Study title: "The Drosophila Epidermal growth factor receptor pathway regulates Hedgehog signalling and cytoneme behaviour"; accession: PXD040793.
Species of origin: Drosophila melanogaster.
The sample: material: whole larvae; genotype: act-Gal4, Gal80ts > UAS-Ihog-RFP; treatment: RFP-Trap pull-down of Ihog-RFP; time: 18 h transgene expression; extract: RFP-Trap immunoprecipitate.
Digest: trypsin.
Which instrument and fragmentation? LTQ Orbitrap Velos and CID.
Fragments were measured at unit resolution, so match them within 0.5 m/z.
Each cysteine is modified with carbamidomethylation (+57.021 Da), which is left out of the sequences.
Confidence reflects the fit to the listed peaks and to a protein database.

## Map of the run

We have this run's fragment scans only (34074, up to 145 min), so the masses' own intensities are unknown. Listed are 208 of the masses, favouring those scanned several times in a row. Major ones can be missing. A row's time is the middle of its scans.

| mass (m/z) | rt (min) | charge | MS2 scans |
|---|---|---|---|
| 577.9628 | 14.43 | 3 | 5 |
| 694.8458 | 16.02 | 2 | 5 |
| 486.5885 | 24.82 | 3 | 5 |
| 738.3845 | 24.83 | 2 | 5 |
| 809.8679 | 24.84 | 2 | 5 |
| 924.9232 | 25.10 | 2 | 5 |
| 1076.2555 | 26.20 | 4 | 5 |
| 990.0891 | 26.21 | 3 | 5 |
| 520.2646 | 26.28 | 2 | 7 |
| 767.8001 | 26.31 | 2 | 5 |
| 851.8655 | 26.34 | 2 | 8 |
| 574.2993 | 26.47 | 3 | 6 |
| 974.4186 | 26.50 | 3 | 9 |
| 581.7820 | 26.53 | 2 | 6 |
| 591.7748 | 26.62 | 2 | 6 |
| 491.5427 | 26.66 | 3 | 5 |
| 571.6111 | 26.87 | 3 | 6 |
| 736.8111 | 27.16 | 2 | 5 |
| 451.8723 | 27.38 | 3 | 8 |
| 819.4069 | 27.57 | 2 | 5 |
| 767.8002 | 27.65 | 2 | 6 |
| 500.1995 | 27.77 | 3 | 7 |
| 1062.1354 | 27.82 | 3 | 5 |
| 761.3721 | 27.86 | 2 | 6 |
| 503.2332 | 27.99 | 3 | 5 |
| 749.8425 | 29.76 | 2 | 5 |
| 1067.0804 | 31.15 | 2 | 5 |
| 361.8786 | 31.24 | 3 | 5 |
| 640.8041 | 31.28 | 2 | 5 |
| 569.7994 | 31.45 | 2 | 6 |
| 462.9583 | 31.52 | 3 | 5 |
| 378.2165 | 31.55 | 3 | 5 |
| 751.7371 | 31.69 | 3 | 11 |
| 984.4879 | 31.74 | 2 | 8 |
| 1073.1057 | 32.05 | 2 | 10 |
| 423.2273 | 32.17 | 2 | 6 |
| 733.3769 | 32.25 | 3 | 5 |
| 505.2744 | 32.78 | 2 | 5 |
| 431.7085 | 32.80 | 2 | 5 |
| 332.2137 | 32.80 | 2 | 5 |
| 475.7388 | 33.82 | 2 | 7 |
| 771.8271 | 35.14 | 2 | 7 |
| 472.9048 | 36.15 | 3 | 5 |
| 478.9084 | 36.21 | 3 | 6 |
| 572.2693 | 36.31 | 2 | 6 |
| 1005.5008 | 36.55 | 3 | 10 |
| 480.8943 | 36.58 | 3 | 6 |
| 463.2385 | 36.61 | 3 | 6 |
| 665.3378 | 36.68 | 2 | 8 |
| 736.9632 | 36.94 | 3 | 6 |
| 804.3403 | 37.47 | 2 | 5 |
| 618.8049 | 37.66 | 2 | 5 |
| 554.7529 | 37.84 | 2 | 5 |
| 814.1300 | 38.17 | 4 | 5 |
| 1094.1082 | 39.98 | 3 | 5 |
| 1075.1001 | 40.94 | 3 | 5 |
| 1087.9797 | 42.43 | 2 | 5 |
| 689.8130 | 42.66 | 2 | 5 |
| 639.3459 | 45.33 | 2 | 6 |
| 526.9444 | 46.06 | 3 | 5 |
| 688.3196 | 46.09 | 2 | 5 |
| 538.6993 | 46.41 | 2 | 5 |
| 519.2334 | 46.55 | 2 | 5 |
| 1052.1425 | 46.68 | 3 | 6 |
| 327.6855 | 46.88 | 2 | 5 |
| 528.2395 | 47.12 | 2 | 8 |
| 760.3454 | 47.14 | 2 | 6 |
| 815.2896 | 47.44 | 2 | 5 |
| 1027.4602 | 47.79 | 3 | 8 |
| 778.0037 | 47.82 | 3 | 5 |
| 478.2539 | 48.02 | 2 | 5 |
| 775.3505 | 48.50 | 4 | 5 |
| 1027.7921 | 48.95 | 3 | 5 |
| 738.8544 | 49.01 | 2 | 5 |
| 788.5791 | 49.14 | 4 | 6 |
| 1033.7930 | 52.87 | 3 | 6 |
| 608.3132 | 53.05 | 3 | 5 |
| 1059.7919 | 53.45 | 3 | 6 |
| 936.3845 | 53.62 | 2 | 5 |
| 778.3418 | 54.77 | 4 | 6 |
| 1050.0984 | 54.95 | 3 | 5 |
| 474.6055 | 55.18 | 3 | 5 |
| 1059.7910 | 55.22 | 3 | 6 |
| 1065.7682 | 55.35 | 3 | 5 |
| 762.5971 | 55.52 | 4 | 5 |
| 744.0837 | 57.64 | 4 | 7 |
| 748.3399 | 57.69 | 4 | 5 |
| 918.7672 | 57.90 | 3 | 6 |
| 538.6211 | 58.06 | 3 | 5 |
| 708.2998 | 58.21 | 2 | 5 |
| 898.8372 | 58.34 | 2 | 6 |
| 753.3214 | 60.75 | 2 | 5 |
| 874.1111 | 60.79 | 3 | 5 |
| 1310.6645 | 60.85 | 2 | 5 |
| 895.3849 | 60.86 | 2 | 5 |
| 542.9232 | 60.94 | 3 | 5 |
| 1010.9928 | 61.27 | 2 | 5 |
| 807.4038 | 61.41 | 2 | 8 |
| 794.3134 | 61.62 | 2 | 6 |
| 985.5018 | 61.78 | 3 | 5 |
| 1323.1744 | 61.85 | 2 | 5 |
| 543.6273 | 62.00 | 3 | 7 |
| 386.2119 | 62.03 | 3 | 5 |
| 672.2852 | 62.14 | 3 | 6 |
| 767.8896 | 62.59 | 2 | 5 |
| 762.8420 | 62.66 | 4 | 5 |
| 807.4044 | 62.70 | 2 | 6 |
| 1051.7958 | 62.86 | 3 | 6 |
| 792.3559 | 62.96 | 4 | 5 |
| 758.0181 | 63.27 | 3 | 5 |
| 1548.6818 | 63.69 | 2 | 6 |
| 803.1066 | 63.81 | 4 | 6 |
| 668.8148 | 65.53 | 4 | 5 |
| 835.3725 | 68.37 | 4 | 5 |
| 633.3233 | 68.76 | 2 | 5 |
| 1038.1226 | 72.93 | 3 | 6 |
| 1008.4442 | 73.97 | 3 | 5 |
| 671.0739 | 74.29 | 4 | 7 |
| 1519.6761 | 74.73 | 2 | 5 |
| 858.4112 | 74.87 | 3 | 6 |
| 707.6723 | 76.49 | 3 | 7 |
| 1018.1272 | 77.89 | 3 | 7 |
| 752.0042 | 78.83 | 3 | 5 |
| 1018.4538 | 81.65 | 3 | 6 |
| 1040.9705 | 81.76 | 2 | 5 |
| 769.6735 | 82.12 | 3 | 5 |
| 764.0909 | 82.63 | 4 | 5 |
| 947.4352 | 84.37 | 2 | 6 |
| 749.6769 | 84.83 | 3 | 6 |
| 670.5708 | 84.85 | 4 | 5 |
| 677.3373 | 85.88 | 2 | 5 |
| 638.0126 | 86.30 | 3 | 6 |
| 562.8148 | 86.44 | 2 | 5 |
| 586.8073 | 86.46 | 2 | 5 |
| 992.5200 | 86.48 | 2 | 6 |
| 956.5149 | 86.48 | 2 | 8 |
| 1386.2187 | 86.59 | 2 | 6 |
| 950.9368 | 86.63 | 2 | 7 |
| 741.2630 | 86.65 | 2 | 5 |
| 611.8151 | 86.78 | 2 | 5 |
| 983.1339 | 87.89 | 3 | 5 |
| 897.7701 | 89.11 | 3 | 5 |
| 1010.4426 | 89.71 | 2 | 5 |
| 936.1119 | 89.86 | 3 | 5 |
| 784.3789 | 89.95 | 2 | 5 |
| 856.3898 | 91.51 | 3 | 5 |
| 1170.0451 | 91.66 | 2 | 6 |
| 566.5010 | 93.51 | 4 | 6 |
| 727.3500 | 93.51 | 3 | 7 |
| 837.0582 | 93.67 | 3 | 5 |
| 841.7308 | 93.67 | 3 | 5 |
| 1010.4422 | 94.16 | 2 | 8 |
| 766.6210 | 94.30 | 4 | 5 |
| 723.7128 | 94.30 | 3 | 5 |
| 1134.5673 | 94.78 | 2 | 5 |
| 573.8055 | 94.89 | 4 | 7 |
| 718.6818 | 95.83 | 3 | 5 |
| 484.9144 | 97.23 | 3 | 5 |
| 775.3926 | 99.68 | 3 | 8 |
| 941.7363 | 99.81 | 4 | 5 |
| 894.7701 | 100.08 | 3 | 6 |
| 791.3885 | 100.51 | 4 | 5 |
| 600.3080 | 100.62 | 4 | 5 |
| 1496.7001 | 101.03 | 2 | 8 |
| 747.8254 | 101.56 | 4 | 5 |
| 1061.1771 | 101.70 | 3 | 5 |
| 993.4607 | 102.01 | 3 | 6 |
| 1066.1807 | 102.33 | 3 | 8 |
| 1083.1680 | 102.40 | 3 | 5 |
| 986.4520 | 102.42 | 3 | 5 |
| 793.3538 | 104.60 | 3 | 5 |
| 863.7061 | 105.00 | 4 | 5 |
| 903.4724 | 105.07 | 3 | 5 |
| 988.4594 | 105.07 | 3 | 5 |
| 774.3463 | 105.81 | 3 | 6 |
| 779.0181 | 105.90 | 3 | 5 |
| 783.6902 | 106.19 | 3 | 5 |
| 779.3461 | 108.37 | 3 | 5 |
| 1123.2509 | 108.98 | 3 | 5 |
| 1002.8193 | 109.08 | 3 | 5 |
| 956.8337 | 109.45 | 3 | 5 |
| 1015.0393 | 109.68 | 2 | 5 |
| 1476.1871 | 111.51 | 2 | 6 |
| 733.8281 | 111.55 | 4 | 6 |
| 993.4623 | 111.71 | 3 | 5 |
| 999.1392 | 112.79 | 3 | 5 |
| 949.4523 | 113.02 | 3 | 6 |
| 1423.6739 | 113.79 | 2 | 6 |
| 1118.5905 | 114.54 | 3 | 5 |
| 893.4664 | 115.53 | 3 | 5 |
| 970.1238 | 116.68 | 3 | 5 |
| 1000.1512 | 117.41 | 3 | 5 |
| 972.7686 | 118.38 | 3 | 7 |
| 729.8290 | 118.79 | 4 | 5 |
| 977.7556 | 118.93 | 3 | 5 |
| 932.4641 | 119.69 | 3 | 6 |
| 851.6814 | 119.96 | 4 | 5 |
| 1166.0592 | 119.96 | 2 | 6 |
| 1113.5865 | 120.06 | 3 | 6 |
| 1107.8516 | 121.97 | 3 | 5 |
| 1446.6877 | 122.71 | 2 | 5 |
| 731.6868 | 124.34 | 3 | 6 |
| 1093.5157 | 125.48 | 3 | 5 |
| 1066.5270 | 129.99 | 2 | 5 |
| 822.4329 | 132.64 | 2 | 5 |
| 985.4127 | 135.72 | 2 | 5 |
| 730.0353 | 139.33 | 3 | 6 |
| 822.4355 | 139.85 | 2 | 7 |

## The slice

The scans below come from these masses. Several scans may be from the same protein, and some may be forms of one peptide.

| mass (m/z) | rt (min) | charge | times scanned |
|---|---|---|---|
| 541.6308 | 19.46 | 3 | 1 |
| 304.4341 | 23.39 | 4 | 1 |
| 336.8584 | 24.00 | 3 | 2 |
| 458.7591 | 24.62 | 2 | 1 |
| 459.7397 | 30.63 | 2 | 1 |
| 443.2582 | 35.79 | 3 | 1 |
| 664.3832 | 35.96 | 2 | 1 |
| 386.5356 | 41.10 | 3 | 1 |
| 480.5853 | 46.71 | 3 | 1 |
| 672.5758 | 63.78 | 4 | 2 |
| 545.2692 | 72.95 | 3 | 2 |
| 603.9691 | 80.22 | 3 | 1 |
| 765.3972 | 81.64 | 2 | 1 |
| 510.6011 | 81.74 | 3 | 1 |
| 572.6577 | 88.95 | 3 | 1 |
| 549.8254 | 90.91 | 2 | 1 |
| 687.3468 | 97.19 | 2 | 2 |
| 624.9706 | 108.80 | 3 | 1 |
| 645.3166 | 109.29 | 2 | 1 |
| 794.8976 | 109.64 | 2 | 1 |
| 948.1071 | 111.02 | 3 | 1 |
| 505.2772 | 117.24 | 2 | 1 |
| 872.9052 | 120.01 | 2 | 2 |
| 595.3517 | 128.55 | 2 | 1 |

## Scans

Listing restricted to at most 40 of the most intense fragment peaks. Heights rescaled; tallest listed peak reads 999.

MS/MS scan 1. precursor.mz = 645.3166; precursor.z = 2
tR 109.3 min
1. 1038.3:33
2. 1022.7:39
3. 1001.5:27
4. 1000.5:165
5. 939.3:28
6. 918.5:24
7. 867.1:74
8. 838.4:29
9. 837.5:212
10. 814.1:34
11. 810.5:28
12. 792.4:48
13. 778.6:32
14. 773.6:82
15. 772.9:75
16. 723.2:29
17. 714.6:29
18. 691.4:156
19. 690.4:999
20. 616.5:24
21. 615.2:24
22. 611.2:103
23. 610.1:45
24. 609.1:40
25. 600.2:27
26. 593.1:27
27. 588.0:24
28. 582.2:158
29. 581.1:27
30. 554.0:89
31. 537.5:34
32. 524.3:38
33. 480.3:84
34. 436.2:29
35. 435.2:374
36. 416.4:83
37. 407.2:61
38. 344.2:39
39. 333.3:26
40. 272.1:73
Top hit: ECYFPIFVSK
Estimated confidence: 0.99
Source protein: Bifunctional glutamate/proline--tRNA ligase (GluProRS, P28668)
Matched peaks:
mz,ion
272.1,b2-H2O+
333.3,y3+
435.2,b3-H2O+
436.2,b3-H2O+ isotope
480.3,y4+
582.2,b4-H2O+
600.2,b4+
690.4,y6+
691.4,y6+ isotope
792.4,b6-H2O+
810.5,b6+
837.5,y7+
838.4,y7+ isotope
939.3,b7-H2O+
1000.5,y8+
1001.5,y8+ isotope
1038.3,b8-H2O+

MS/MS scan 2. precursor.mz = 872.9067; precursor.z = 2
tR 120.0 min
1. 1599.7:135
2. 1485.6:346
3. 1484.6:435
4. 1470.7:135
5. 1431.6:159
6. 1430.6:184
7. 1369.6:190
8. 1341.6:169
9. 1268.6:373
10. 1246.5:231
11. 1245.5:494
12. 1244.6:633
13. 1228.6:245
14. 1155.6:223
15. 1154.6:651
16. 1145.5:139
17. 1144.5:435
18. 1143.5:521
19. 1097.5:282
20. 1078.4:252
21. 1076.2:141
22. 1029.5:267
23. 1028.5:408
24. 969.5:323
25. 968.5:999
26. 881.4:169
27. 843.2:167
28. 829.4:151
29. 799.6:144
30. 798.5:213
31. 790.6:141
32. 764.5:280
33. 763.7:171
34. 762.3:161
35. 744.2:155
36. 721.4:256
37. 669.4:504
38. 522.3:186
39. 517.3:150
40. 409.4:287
Top hit: VTNWTDFCGFLEQK
Estimated confidence: 0.99
Source protein: Bifunctional glutamate/proline--tRNA ligase (GluProRS, P28668)
Matched peaks:
mz,ion
517.3,y4+
721.4,y6+
881.4,y7+
1028.5,y8+
1029.5,y8+ isotope
1143.5,y9+
1144.5,y9+ isotope
1228.6,b10+
1244.6,y10+
1245.5,y10+ isotope
1341.6,b11+
1430.6,y11+
1431.6,y11+ isotope
1470.7,b12+

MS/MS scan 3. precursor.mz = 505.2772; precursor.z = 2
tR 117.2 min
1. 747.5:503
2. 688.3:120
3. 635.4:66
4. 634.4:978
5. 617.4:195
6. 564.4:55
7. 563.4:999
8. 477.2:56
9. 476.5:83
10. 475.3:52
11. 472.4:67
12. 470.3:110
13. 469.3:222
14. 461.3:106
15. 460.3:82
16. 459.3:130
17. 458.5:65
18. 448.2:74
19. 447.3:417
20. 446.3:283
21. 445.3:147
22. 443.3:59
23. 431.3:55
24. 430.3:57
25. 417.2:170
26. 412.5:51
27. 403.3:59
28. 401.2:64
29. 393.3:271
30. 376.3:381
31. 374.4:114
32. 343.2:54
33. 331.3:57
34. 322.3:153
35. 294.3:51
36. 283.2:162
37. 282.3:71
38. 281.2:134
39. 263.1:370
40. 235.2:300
Top hit: DFLAGLAFR
Estimated confidence: 0.99
Source protein: Protein henna (Hn, P17276)
Matched peaks:
mz,ion
235.2,a2+
263.1,b2+
322.3,y2+
374.4,y7++
376.3,b3+
393.3,y3+
430.3,b4-NH3+
447.3,b4+
448.2,b4+ isotope
563.4,y5+
564.4,y5+ isotope
617.4,b6+
634.4,y6+
635.4,y6+ isotope
688.3,b7+
747.5,y7+

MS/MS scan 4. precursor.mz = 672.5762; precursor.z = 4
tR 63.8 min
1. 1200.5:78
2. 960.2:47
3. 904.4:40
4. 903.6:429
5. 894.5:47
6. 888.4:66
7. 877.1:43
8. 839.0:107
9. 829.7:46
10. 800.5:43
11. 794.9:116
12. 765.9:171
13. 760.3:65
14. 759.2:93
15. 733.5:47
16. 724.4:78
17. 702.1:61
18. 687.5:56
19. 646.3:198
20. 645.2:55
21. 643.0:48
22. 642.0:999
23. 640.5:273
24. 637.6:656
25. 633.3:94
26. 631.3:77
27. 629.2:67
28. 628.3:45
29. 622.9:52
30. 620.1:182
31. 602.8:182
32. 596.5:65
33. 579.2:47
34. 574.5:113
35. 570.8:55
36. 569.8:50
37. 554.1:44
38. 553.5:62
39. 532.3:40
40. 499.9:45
Top hit: not identified

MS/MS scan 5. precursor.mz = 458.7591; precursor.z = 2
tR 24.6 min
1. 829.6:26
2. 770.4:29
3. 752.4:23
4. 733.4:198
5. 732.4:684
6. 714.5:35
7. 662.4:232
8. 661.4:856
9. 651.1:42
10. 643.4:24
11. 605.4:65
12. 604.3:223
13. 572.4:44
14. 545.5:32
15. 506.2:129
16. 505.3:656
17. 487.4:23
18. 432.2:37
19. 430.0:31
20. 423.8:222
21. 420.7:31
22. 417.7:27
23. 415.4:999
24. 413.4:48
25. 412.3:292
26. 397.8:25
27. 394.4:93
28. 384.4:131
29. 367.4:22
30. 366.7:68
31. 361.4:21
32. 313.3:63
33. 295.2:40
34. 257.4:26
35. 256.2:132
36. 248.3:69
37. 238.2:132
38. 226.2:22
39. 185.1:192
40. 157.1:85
Top hit: SPAGVGSITK
Estimated confidence: 0.99
Source protein: Small ribosomal subunit protein eS19A (RpS19a, P39018)
Matched peaks:
mz,ion
157.1,a2+
185.1,b2+
238.2,b3-H2O+
248.3,y2+
256.2,b3+
295.2,b4-H2O+
313.3,b4+
361.4,y3+
366.7,y8++
394.4,b5-H2O+
412.3,b5+
413.4,b5+ isotope
415.4,y9++
487.4,y5-H2O+
505.3,y5+
506.2,y5+ isotope
604.3,y6+
605.4,y6+ isotope
643.4,y7-H2O+
661.4,y7+
662.4,y7+ isotope
714.5,y8-H2O+
732.4,y8+
733.4,y8+ isotope
752.4,b9-H2O+
770.4,b9+
829.6,y9+

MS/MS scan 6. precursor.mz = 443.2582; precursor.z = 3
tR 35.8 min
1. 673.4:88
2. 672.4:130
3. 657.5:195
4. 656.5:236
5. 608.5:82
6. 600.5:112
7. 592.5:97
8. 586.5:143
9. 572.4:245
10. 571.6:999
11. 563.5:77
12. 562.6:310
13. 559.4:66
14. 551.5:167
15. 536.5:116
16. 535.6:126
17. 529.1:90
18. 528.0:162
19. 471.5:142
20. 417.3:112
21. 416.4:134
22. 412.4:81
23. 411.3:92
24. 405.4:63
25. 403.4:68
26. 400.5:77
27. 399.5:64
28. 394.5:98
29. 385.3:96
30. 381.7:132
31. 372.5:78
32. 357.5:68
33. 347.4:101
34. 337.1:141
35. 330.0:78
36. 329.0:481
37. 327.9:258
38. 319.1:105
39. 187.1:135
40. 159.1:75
Top hit: DAAKQTGPIVISK
Estimated confidence: 0.99
Source protein: Small ribosomal subunit protein eS19A (RpS19a, P39018)
Matched peaks:
mz,ion
159.1,a2+
187.1,b2+
329.0,y6++
337.1,b7++
347.4,y3+
357.5,y7++
385.3,b8++
559.4,y5+
562.6,y11-H2O++
571.6,y11++
656.5,y6+
672.4,b7+

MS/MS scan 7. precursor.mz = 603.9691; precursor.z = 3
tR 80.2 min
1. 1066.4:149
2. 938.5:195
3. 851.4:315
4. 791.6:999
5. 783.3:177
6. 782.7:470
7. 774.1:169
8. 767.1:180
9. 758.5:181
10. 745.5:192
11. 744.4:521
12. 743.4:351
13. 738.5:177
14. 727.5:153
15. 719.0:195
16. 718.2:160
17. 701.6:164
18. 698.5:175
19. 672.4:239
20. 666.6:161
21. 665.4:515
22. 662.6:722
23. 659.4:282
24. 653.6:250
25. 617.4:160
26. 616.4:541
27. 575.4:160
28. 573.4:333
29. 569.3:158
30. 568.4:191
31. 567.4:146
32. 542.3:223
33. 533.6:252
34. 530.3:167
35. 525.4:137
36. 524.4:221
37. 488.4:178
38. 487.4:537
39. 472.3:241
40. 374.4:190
Top hit: VEWAHDLSQQELQAR
Estimated confidence: 0.99
Source protein: GM08665p (l(2)k14505, Q8T3M6)
Matched peaks:
mz,ion
374.4,y3+
487.4,y4+
488.4,y4+ isotope
616.4,y5+
617.4,y5+ isotope
662.6,b11++
698.5,y12++
719.0,b12++
744.4,y6+
745.5,y6+ isotope
774.1,b13-H2O++
782.7,b13++ or y13-H2O++
791.6,y13++
851.4,b7+
938.5,b8+
1066.4,b9+

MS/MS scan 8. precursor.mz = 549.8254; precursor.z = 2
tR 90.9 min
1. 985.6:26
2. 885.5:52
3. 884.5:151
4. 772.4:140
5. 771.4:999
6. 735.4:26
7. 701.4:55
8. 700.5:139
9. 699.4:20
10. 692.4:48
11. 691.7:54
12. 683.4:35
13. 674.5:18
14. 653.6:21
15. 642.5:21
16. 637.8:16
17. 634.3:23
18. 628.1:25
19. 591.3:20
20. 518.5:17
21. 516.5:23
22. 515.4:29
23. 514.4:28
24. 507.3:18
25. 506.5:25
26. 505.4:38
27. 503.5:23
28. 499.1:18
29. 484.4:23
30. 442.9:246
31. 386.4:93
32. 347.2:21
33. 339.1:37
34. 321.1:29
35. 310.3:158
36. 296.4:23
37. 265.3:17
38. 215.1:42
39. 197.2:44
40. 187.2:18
Top hit: ITIPLADVEK
Estimated confidence: 0.80
Close rivals: none of these [0.20]
Source protein: Bifunctional glutamate/proline--tRNA ligase (GluProRS, P28668), if the peptide is right
Matched peaks:
mz,ion
187.2,a2+
197.2,b2-H2O+
215.1,b2+
310.3,b3-H2O+
386.4,y7++
442.9,y8++
591.3,b6-H2O+
771.4,y7+
772.4,y7+ isotope
884.5,y8+
885.5,y8+ isotope
985.6,y9+

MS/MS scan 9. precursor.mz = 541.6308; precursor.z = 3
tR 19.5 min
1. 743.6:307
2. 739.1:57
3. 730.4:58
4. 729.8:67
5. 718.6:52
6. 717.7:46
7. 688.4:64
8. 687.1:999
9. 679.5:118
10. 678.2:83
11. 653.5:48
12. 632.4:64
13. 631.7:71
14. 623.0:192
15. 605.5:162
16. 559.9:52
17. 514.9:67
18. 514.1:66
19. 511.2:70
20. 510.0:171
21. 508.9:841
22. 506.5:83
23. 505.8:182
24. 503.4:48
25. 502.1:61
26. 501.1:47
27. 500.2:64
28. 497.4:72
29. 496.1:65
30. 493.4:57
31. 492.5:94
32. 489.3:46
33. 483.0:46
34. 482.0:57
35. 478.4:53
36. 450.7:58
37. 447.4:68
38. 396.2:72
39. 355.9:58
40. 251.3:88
Top hit: HLYHRSPAGVGSITK
Estimated confidence: 0.98
Source protein: Small ribosomal subunit protein eS19A (RpS19a, P39018)
Matched peaks:
mz,ion
251.3,b2+
396.2,b3-H2O+
482.0,b8++
559.9,b10++
605.5,y12++
623.0,b12-H2O++
678.2,y13-H2O++ or y13-NH3++
679.5,b13-H2O++
687.1,y13++
688.4,b13++
743.6,y14++

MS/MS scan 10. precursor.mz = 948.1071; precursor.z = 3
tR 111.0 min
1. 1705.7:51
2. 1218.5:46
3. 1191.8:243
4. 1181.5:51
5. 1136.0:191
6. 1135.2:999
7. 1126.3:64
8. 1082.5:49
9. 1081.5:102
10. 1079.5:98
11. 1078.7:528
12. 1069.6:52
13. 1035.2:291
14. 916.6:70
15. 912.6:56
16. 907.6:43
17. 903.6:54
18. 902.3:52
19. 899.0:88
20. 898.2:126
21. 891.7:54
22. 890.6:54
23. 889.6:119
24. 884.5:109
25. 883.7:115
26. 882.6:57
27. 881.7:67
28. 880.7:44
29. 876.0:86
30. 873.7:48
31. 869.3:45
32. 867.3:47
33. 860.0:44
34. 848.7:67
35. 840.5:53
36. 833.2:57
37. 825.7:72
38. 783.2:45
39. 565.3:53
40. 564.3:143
Top hit: FANQILSYGSELDADHPGFTDPEYR
Estimated confidence: 0.90
Source protein: Protein henna (Hn, P17276)
Matched peaks:
mz,ion
564.3,y4+
565.3,y4+ isotope
1035.2,y18++
1069.6,y19-H2O++
1078.7,y19++
1081.5,y9+ or b10+
1135.2,y20++
1191.8,y21++
1218.5,y10+

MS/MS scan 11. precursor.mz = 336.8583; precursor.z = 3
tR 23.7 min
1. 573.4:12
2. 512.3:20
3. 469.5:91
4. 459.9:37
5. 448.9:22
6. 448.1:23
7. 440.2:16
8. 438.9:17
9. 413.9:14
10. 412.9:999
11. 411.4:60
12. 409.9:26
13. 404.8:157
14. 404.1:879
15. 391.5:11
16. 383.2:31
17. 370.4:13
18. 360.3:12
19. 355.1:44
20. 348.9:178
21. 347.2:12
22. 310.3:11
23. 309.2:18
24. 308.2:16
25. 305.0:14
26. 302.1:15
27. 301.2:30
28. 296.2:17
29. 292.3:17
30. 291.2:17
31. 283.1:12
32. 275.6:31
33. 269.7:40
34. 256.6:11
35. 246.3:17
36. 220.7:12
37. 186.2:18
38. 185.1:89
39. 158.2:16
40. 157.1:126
Top hit: ALQALEHAR
Estimated confidence: 0.99
Source protein: Small ribosomal subunit protein eS19A (RpS19a, P39018)
Matched peaks:
mz,ion
157.1,a2+ or y1-H2O+
185.1,b2+
275.6,y7+++
348.9,y6++
383.2,y3+
404.1,y7-H2O++ or y7-NH3++
412.9,y7++
469.5,y8++
512.3,y4+

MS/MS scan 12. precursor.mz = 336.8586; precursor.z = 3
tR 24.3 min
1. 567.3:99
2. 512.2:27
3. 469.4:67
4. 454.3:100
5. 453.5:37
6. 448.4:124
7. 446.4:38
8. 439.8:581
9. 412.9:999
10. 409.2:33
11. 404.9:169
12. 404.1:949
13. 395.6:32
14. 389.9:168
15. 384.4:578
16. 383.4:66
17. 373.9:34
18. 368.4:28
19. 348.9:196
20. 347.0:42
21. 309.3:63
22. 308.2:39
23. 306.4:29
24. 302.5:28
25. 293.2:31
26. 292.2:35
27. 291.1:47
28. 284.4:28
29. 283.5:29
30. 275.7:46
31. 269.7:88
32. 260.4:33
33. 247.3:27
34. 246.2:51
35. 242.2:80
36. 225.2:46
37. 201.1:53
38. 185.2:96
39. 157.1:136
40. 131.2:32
Same precursor as scan 11. The peaks in common include scan 11's b2+, y3+, y4+, y6++ and y7++.
Top hit: ALQALEHAR
Estimated confidence: 0.99
Source protein: Small ribosomal subunit protein eS19A (RpS19a, P39018)
Matched peaks:
mz,ion
157.1,a2+ or y1-H2O+
185.2,b2+
246.2,y2+
348.9,y6++
383.4,y3+
384.4,b4+
412.9,y7++
512.2,y4+

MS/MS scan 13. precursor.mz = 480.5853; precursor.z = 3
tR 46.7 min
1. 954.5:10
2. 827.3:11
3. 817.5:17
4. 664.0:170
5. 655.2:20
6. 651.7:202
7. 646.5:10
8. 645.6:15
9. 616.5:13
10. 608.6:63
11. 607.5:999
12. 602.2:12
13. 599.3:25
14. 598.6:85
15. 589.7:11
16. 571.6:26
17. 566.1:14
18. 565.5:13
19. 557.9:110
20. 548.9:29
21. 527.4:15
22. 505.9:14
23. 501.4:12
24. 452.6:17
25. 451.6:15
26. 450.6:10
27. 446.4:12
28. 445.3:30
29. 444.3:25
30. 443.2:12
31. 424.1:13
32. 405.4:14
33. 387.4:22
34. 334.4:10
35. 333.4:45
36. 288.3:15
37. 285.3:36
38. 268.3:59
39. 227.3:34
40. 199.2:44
Top hit: LLVCHSNNDVLR
Estimated confidence: 0.99
Source protein: Bifunctional glutamate/proline--tRNA ligase (GluProRS, P28668)
Matched peaks:
mz,ion
199.2,a2+
227.3,b2+
387.4,y3+
548.9,y9-H2O++
557.9,y9++
598.6,y10-H2O++ or y5-H2O+
607.5,y10++
664.0,y11++

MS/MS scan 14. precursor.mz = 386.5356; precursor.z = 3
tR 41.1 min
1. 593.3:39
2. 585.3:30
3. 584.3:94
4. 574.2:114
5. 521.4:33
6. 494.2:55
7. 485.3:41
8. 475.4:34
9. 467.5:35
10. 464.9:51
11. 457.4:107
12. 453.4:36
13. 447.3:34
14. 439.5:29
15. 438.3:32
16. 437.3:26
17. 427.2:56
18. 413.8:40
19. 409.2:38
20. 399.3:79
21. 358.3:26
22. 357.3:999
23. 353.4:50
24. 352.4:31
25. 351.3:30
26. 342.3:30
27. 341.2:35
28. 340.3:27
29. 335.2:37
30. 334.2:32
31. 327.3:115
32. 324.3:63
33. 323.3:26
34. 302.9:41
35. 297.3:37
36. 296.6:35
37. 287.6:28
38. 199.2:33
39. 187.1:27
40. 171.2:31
Top hit: EDSLPDGLRR
Estimated confidence: 0.90
Source protein: Puromycin-sensitive aminopeptidase (Psa-RC, E8NH92)
Matched peaks:
mz,ion
357.3,y6++
457.4,y8++

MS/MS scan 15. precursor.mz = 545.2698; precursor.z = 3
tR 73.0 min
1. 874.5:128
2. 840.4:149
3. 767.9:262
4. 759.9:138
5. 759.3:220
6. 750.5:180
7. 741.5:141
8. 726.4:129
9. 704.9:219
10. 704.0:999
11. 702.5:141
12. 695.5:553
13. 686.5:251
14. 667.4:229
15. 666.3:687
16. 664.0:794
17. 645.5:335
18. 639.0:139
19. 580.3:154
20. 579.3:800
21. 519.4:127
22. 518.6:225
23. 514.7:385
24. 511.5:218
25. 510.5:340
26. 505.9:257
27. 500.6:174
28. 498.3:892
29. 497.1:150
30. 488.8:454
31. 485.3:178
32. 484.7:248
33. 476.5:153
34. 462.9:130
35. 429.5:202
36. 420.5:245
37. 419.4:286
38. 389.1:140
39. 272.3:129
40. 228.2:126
Top hit: VQIHTFNQSCFPR
Estimated confidence: 0.99
Source protein: UTP--glucose-1-phosphate uridylyltransferase (Ugp, Q9VSW1)
Matched peaks:
mz,ion
228.2,b2+
272.3,y2+
419.4,y3+
484.7,b8++
579.3,y4+ or b5+
666.3,y5+
667.4,y5+ isotope
704.0,y11++
726.4,b6+
767.9,y12++
840.4,b7+

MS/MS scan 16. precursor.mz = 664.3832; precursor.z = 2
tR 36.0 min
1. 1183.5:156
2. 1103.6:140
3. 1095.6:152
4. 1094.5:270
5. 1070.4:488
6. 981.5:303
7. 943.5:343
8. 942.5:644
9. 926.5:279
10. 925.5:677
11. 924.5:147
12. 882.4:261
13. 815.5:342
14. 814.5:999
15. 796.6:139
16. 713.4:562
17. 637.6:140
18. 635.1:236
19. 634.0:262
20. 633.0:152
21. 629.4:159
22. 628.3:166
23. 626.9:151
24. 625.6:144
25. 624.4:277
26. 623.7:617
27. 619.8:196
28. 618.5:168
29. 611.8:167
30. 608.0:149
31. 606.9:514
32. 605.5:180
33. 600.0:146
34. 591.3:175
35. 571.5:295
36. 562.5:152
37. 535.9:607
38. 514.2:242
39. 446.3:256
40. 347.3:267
Top hit: DAAKQTGPIVISK
Estimated confidence: 0.99
Source protein: Small ribosomal subunit protein eS19A (RpS19a, P39018)
Matched peaks:
mz,ion
347.3,y3+
446.3,y4+
514.2,b5+
535.9,y10++
571.5,y11++
591.3,b12++
606.9,y12++
713.4,y7+
796.6,y8-H2O+
814.5,y8+
815.5,y8+ isotope
882.4,b9+
924.5,y9-H2O+
925.5,y9-NH3+
926.5,y9-NH3+ isotope
942.5,y9+
943.5,y9+ isotope
981.5,b10+
1094.5,b11+
1095.6,b11+ isotope

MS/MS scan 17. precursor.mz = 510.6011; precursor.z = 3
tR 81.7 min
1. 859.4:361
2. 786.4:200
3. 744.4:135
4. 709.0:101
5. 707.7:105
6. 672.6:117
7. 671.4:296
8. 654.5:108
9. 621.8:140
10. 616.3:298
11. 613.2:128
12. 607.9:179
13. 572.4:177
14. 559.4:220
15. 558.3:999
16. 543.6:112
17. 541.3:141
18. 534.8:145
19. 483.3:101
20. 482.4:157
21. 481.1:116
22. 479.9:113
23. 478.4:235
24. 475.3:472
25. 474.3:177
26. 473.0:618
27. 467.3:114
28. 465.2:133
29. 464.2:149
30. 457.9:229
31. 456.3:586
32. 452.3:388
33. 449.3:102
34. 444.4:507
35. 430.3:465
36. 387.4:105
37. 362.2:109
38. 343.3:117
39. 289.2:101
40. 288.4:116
Top hit: RDALCQDLNGVLR
Estimated confidence: 0.99
Source protein: Salivary glue protein Sgs-3 (Sgs3, P02840)
Matched peaks:
mz,ion
343.3,b3+
387.4,y3+
430.3,b7++
444.4,y4+
456.3,b4+
457.9,y8++
534.8,b9-H2O++
541.3,y5-NH3+
558.3,y5+
559.4,y5+ isotope
572.4,b10++
616.3,b5+
621.8,b11++
654.5,y6-NH3+
671.4,y6+
744.4,b6+
786.4,y7+
859.4,b7+

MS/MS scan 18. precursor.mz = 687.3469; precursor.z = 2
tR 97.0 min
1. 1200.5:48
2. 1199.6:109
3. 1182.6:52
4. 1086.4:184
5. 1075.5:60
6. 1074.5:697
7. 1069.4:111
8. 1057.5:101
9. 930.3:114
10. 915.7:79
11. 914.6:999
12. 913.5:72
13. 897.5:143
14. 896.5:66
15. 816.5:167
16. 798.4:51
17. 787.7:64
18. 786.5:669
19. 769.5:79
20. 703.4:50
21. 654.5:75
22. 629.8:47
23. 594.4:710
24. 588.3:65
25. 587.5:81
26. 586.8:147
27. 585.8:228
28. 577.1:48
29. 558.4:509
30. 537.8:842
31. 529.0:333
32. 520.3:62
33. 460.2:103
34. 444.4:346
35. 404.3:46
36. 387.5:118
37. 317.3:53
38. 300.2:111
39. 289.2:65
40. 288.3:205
Relative to scan 17, this peptide measures about 156.10 Da lighter. The peaks in common include that scan's y3+, y4+, y5+ and y7+. Shifted by that mass: that scan's b4+ to 300.2 (b3+ here), b5+ to 460.2 (b4+ here), b6+ to 588.3 (b5+ here), b7+ to 703.4 (b6+ here).
Top hit: DALCQDLNGVLR
Estimated confidence: 0.99
Source protein: Salivary glue protein Sgs-3 (Sgs3, P02840)
Matched peaks:
mz,ion
288.3,y2+
300.2,b3+
387.5,y3+
444.4,y4+
460.2,b4+
529.0,y9-H2O++
537.8,y9++
558.4,y5+
588.3,b5+
594.4,y10++
629.8,y11++
654.5,y6-NH3+
703.4,b6+
769.5,y7-NH3+
786.5,y7+
787.7,y7+ isotope
798.4,b7-H2O+
816.5,b7+
896.5,y8-H2O+
897.5,y8-NH3+
913.5,b8-NH3+
914.6,y8+
915.7,y8+ isotope
930.3,b8+
1057.5,y9-NH3+
1069.4,b10-NH3+
1074.5,y9+
1075.5,y9+ isotope
1086.4,b10+
1182.6,b11-NH3+
1199.6,b11+
1200.5,b11+ isotope

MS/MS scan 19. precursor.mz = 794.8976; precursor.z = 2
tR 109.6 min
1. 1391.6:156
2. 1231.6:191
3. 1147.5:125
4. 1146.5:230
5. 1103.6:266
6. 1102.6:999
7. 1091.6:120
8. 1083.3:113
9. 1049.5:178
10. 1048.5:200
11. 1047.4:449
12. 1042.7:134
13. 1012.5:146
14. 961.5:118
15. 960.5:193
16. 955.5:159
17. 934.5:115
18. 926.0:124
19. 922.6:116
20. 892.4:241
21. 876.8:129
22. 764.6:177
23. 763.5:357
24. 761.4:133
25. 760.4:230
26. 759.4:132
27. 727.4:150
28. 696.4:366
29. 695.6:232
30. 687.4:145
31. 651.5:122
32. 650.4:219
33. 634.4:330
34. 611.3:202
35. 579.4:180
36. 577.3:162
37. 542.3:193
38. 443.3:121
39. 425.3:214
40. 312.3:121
Top hit: (+42.01)-SLSIVSYYGSQQSK
Estimated confidence: 0.90
Source protein: Arginyl-tRNA--protein transferase 1 (Ate1, O96539)
Matched peaks:
mz,ion
312.3,b3-H2O+
425.3,b4-H2O+
443.3,b4+
542.3,b5+
577.3,y5+
611.3,b6-H2O+
634.4,y6+
955.5,b8+
960.5,y8+
961.5,y8+ isotope
1012.5,b9+
1047.4,y9+
1048.5,y9+ isotope
1146.5,y10+
1147.5,y10+ isotope

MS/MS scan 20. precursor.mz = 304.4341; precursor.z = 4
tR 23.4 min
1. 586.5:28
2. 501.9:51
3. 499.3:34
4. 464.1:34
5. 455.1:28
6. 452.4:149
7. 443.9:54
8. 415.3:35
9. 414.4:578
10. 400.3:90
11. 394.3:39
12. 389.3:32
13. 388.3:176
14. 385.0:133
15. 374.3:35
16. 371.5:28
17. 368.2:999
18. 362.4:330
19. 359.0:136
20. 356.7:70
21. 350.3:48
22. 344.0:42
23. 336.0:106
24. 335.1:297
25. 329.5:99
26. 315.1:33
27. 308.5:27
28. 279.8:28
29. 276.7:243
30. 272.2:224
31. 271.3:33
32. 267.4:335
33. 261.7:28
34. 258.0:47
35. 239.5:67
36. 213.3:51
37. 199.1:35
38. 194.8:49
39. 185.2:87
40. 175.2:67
Top hit: LVVHHIQVNR
Estimated confidence: 0.99
Source protein: Large ribosomal subunit protein uL22 (RpL17, Q9W3W8)
Matched peaks:
mz,ion
175.2,y1+
185.2,a2+
213.3,b2+
272.2,y2-NH3+
276.7,b7+++
335.1,y8+++
350.3,b6++
368.2,y9+++
388.3,y3+
389.3,y3+ isotope
414.4,b7++
452.4,y7++
501.9,y8++
586.5,b5+

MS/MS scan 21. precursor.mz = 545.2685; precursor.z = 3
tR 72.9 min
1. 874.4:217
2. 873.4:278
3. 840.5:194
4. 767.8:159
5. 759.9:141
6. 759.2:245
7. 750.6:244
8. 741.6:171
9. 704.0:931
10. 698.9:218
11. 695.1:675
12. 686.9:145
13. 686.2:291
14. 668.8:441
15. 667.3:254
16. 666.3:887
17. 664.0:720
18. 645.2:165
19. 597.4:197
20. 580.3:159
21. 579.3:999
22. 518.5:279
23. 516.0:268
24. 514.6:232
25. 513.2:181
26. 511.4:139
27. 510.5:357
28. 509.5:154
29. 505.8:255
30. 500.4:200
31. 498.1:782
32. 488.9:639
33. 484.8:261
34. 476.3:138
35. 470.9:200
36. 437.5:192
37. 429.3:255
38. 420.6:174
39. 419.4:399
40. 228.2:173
The same precursor as scan 15 and at about the same time. Recurring here: scan 15's b2+, b7+, b8++, y3+, y5+, y11++ and y12++.
Top hit: VQIHTFNQSCFPR
Estimated confidence: 0.99
Source protein: UTP--glucose-1-phosphate uridylyltransferase (Ugp, Q9VSW1)
Matched peaks:
mz,ion
228.2,b2+
419.4,y3+
484.8,b8++
579.3,y4+ or b5+
666.3,y5+
667.3,y5+ isotope
704.0,y11++
767.8,y12++
840.5,b7+

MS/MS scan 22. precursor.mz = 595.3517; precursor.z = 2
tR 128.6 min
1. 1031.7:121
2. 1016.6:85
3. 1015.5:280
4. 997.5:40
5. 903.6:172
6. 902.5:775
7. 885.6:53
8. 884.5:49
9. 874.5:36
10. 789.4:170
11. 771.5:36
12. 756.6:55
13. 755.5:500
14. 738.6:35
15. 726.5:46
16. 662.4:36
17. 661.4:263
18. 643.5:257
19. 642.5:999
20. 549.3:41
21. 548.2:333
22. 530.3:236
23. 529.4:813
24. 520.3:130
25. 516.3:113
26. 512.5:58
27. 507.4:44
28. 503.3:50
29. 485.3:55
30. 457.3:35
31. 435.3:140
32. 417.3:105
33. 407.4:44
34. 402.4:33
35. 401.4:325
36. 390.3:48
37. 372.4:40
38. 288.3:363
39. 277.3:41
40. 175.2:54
Top hit: SAEFLLQLLR
Estimated confidence: 0.99
Source protein: Large ribosomal subunit protein uL22 (RpL17, Q9W3W8)
Matched peaks:
mz,ion
175.2,y1+
288.3,y2+
401.4,y3+
402.4,y3+ isotope
407.4,a4+
417.3,b4-H2O+
435.3,b4+
507.4,y8-H2O++
512.5,y4-NH3+
516.3,y8++
520.3,a5+
529.4,y4+
548.2,b5+
549.3,b5+ isotope
642.5,y5+
643.5,y5+ isotope
661.4,b6+
662.4,b6+ isotope
738.6,y6-NH3+
755.5,y6+
756.6,y6+ isotope
771.5,b7-H2O+
789.4,b7+
874.5,a8+
884.5,b8-H2O+
902.5,y7+ or b8+
997.5,b9-H2O+
1015.5,b9+
1016.6,b9+ isotope
1031.7,y8+

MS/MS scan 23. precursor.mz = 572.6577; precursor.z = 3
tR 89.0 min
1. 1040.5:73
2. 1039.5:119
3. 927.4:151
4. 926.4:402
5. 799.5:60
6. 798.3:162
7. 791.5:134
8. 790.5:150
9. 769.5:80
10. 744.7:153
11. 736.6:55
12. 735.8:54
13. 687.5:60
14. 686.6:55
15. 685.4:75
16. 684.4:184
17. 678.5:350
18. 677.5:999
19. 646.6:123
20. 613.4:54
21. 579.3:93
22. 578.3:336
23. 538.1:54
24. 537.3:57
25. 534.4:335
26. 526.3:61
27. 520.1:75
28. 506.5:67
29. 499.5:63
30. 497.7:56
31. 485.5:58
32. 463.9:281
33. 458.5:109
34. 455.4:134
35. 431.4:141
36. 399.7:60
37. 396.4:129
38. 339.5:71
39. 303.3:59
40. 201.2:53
Top hit: DLDRIANQIVFKQR
Estimated confidence: 0.99
Source protein: Small ribosomal subunit protein eS19A (RpS19a, P39018)
Matched peaks:
mz,ion
201.2,a2+
303.3,y2+
399.7,b7++
431.4,y3+
458.5,y11+++
463.9,b8++
534.4,y13+++
578.3,y4+
579.3,y4+ isotope
613.4,b5+
677.5,y5+
678.5,y5+ isotope
684.4,b6+
685.4,b6+ isotope
744.7,y12++
790.5,y6+
798.3,b7+
799.5,b7+ isotope
926.4,b8+
927.4,b8+ isotope
1039.5,b9+
1040.5,b9+ isotope

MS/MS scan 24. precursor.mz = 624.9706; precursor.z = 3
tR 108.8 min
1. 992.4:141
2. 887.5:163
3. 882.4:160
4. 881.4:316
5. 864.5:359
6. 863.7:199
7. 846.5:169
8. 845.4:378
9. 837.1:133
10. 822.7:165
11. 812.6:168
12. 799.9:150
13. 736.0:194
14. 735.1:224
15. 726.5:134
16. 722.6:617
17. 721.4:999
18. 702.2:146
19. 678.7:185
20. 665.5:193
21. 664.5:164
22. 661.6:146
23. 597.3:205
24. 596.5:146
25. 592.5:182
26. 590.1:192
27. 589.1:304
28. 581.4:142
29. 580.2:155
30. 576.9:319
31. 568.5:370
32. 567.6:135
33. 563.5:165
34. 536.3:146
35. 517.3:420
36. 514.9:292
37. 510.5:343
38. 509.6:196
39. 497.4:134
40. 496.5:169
Against scan 2, this peptide measures about 128.09 Da heavier. Shared peaks include scan 2's y4+, y6+ and y7+.
Top hit: KVTNWTDFCGFLEQK
Estimated confidence: 0.99
Source protein: Bifunctional glutamate/proline--tRNA ligase (GluProRS, P28668)
Matched peaks:
mz,ion
514.9,y8++
517.3,y4+
576.9,b9++
664.5,y5+
678.7,b11++
721.4,y6+
726.5,b12-H2O++
799.9,b13++
845.4,b7+
846.5,b7+ isotope
881.4,y7+
882.4,y7+ isotope
992.4,b8+

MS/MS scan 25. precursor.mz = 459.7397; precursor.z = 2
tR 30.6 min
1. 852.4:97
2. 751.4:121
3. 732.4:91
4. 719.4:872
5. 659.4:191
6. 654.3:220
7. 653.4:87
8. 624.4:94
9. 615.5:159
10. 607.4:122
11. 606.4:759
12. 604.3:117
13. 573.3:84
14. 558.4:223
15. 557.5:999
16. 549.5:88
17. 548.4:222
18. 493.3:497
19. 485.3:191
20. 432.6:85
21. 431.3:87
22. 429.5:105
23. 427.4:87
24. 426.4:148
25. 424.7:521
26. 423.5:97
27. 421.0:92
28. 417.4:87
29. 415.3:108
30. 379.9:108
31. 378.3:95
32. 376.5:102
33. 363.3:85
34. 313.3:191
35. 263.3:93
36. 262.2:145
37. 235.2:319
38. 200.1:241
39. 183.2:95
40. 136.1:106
Top hit: AQLLDACK
Estimated confidence: 0.90
Source protein: Bifunctional glutamate/proline--tRNA ligase (GluProRS, P28668)
Matched peaks:
mz,ion
183.2,b2-NH3+
200.1,b2+
313.3,b3+
378.3,y3+
424.7,y7++
426.4,b4+
493.3,y4+
606.4,y5+
607.4,y5+ isotope
719.4,y6+

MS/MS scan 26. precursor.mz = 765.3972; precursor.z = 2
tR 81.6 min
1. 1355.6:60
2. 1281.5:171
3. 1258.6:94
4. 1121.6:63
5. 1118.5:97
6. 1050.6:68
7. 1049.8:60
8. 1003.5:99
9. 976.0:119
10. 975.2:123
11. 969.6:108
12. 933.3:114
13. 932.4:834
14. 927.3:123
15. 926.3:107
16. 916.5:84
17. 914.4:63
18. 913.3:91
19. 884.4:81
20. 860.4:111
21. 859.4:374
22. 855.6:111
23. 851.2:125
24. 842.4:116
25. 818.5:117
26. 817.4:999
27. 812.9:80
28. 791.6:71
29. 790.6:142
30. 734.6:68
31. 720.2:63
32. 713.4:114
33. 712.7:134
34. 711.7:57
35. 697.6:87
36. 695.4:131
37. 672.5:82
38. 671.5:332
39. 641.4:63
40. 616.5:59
Top hit: RDALCQDLNGVLR
Estimated confidence: 0.90
Source protein: Salivary glue protein Sgs-3 (Sgs3, P02840)
Matched peaks:
mz,ion
671.5,y6+
672.5,y6+ isotope
842.4,b7-NH3+
859.4,b7+
860.4,b7+ isotope
1258.6,y11+

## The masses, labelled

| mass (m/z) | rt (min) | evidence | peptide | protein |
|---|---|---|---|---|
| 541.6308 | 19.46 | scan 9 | HLYHRSPAGVGSITK | RpS19a |
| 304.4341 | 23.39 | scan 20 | LVVHHIQVNR | RpL17 |
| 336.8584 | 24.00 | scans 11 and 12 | ALQALEHAR | RpS19a |
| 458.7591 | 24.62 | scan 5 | SPAGVGSITK | RpS19a |
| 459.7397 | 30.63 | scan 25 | AQLLDACK | GluProRS |
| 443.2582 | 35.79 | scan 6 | DAAKQTGPIVISK | RpS19a |
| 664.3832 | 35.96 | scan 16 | DAAKQTGPIVISK | RpS19a |
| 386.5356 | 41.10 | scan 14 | EDSLPDGLRR | Psa-RC |
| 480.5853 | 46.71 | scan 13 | LLVCHSNNDVLR | GluProRS |
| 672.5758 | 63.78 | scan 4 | no label | - |
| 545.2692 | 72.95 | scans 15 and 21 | VQIHTFNQSCFPR | Ugp |
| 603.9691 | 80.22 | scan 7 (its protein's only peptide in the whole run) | VEWAHDLSQQELQAR | GM08665p (Q8T3M6) (rests on one peptide) |
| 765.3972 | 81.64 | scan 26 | RDALCQDLNGVLR | Sgs3 |
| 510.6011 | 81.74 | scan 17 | RDALCQDLNGVLR | Sgs3 |
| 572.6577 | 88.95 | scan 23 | DLDRIANQIVFKQR | RpS19a |
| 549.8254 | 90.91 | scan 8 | ITIPLADVEK (uncertain) | GluProRS, if the peptide is right |
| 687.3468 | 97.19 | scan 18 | DALCQDLNGVLR | Sgs3 |
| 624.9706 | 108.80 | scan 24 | KVTNWTDFCGFLEQK | GluProRS |
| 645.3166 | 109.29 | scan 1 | ECYFPIFVSK | GluProRS |
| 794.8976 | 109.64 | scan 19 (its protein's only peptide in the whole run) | (+42.01)-SLSIVSYYGSQQSK | Ate1 (rests on one peptide) |
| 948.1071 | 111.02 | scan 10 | FANQILSYGSELDADHPGFTDPEYR | Hn |
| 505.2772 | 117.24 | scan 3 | DFLAGLAFR | Hn |
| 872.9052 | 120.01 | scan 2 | VTNWTDFCGFLEQK | GluProRS |
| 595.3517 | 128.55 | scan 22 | SAEFLLQLLR | RpL17 |

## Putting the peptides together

- Scans 1, 2, 13, 24 and 25: 5 peptides of Bifunctional glutamate/proline--tRNA ligase (GluProRS, P28668). These scans cover residues 47-58, 1276-1285, 1521-1528 and 1626-1640 of its 1714 residues. Scan 8 may belong here too.
- Scans 3 and 10: 2 peptides of Protein henna (Hn, P17276). These scans cover residues 130-154 and 252-260 of its 452 residues.
- Scans 5, 6, 9, 11, 12, 16 and 23: 5 peptides of Small ribosomal subunit protein eS19A (RpS19a, P39018). These scans cover residues 63-77, 103-111 and 130-156 of its 156 residues.
- Scans 17, 18 and 26: 2 peptides of Salivary glue protein Sgs-3 (Sgs3, P02840). These scans cover residues 277-289 of its 307 residues.
- Scans 20 and 22: 2 peptides of Large ribosomal subunit protein uL22 (RpL17, Q9W3W8). These scans cover residues 87-96 and 112-121 of its 186 residues.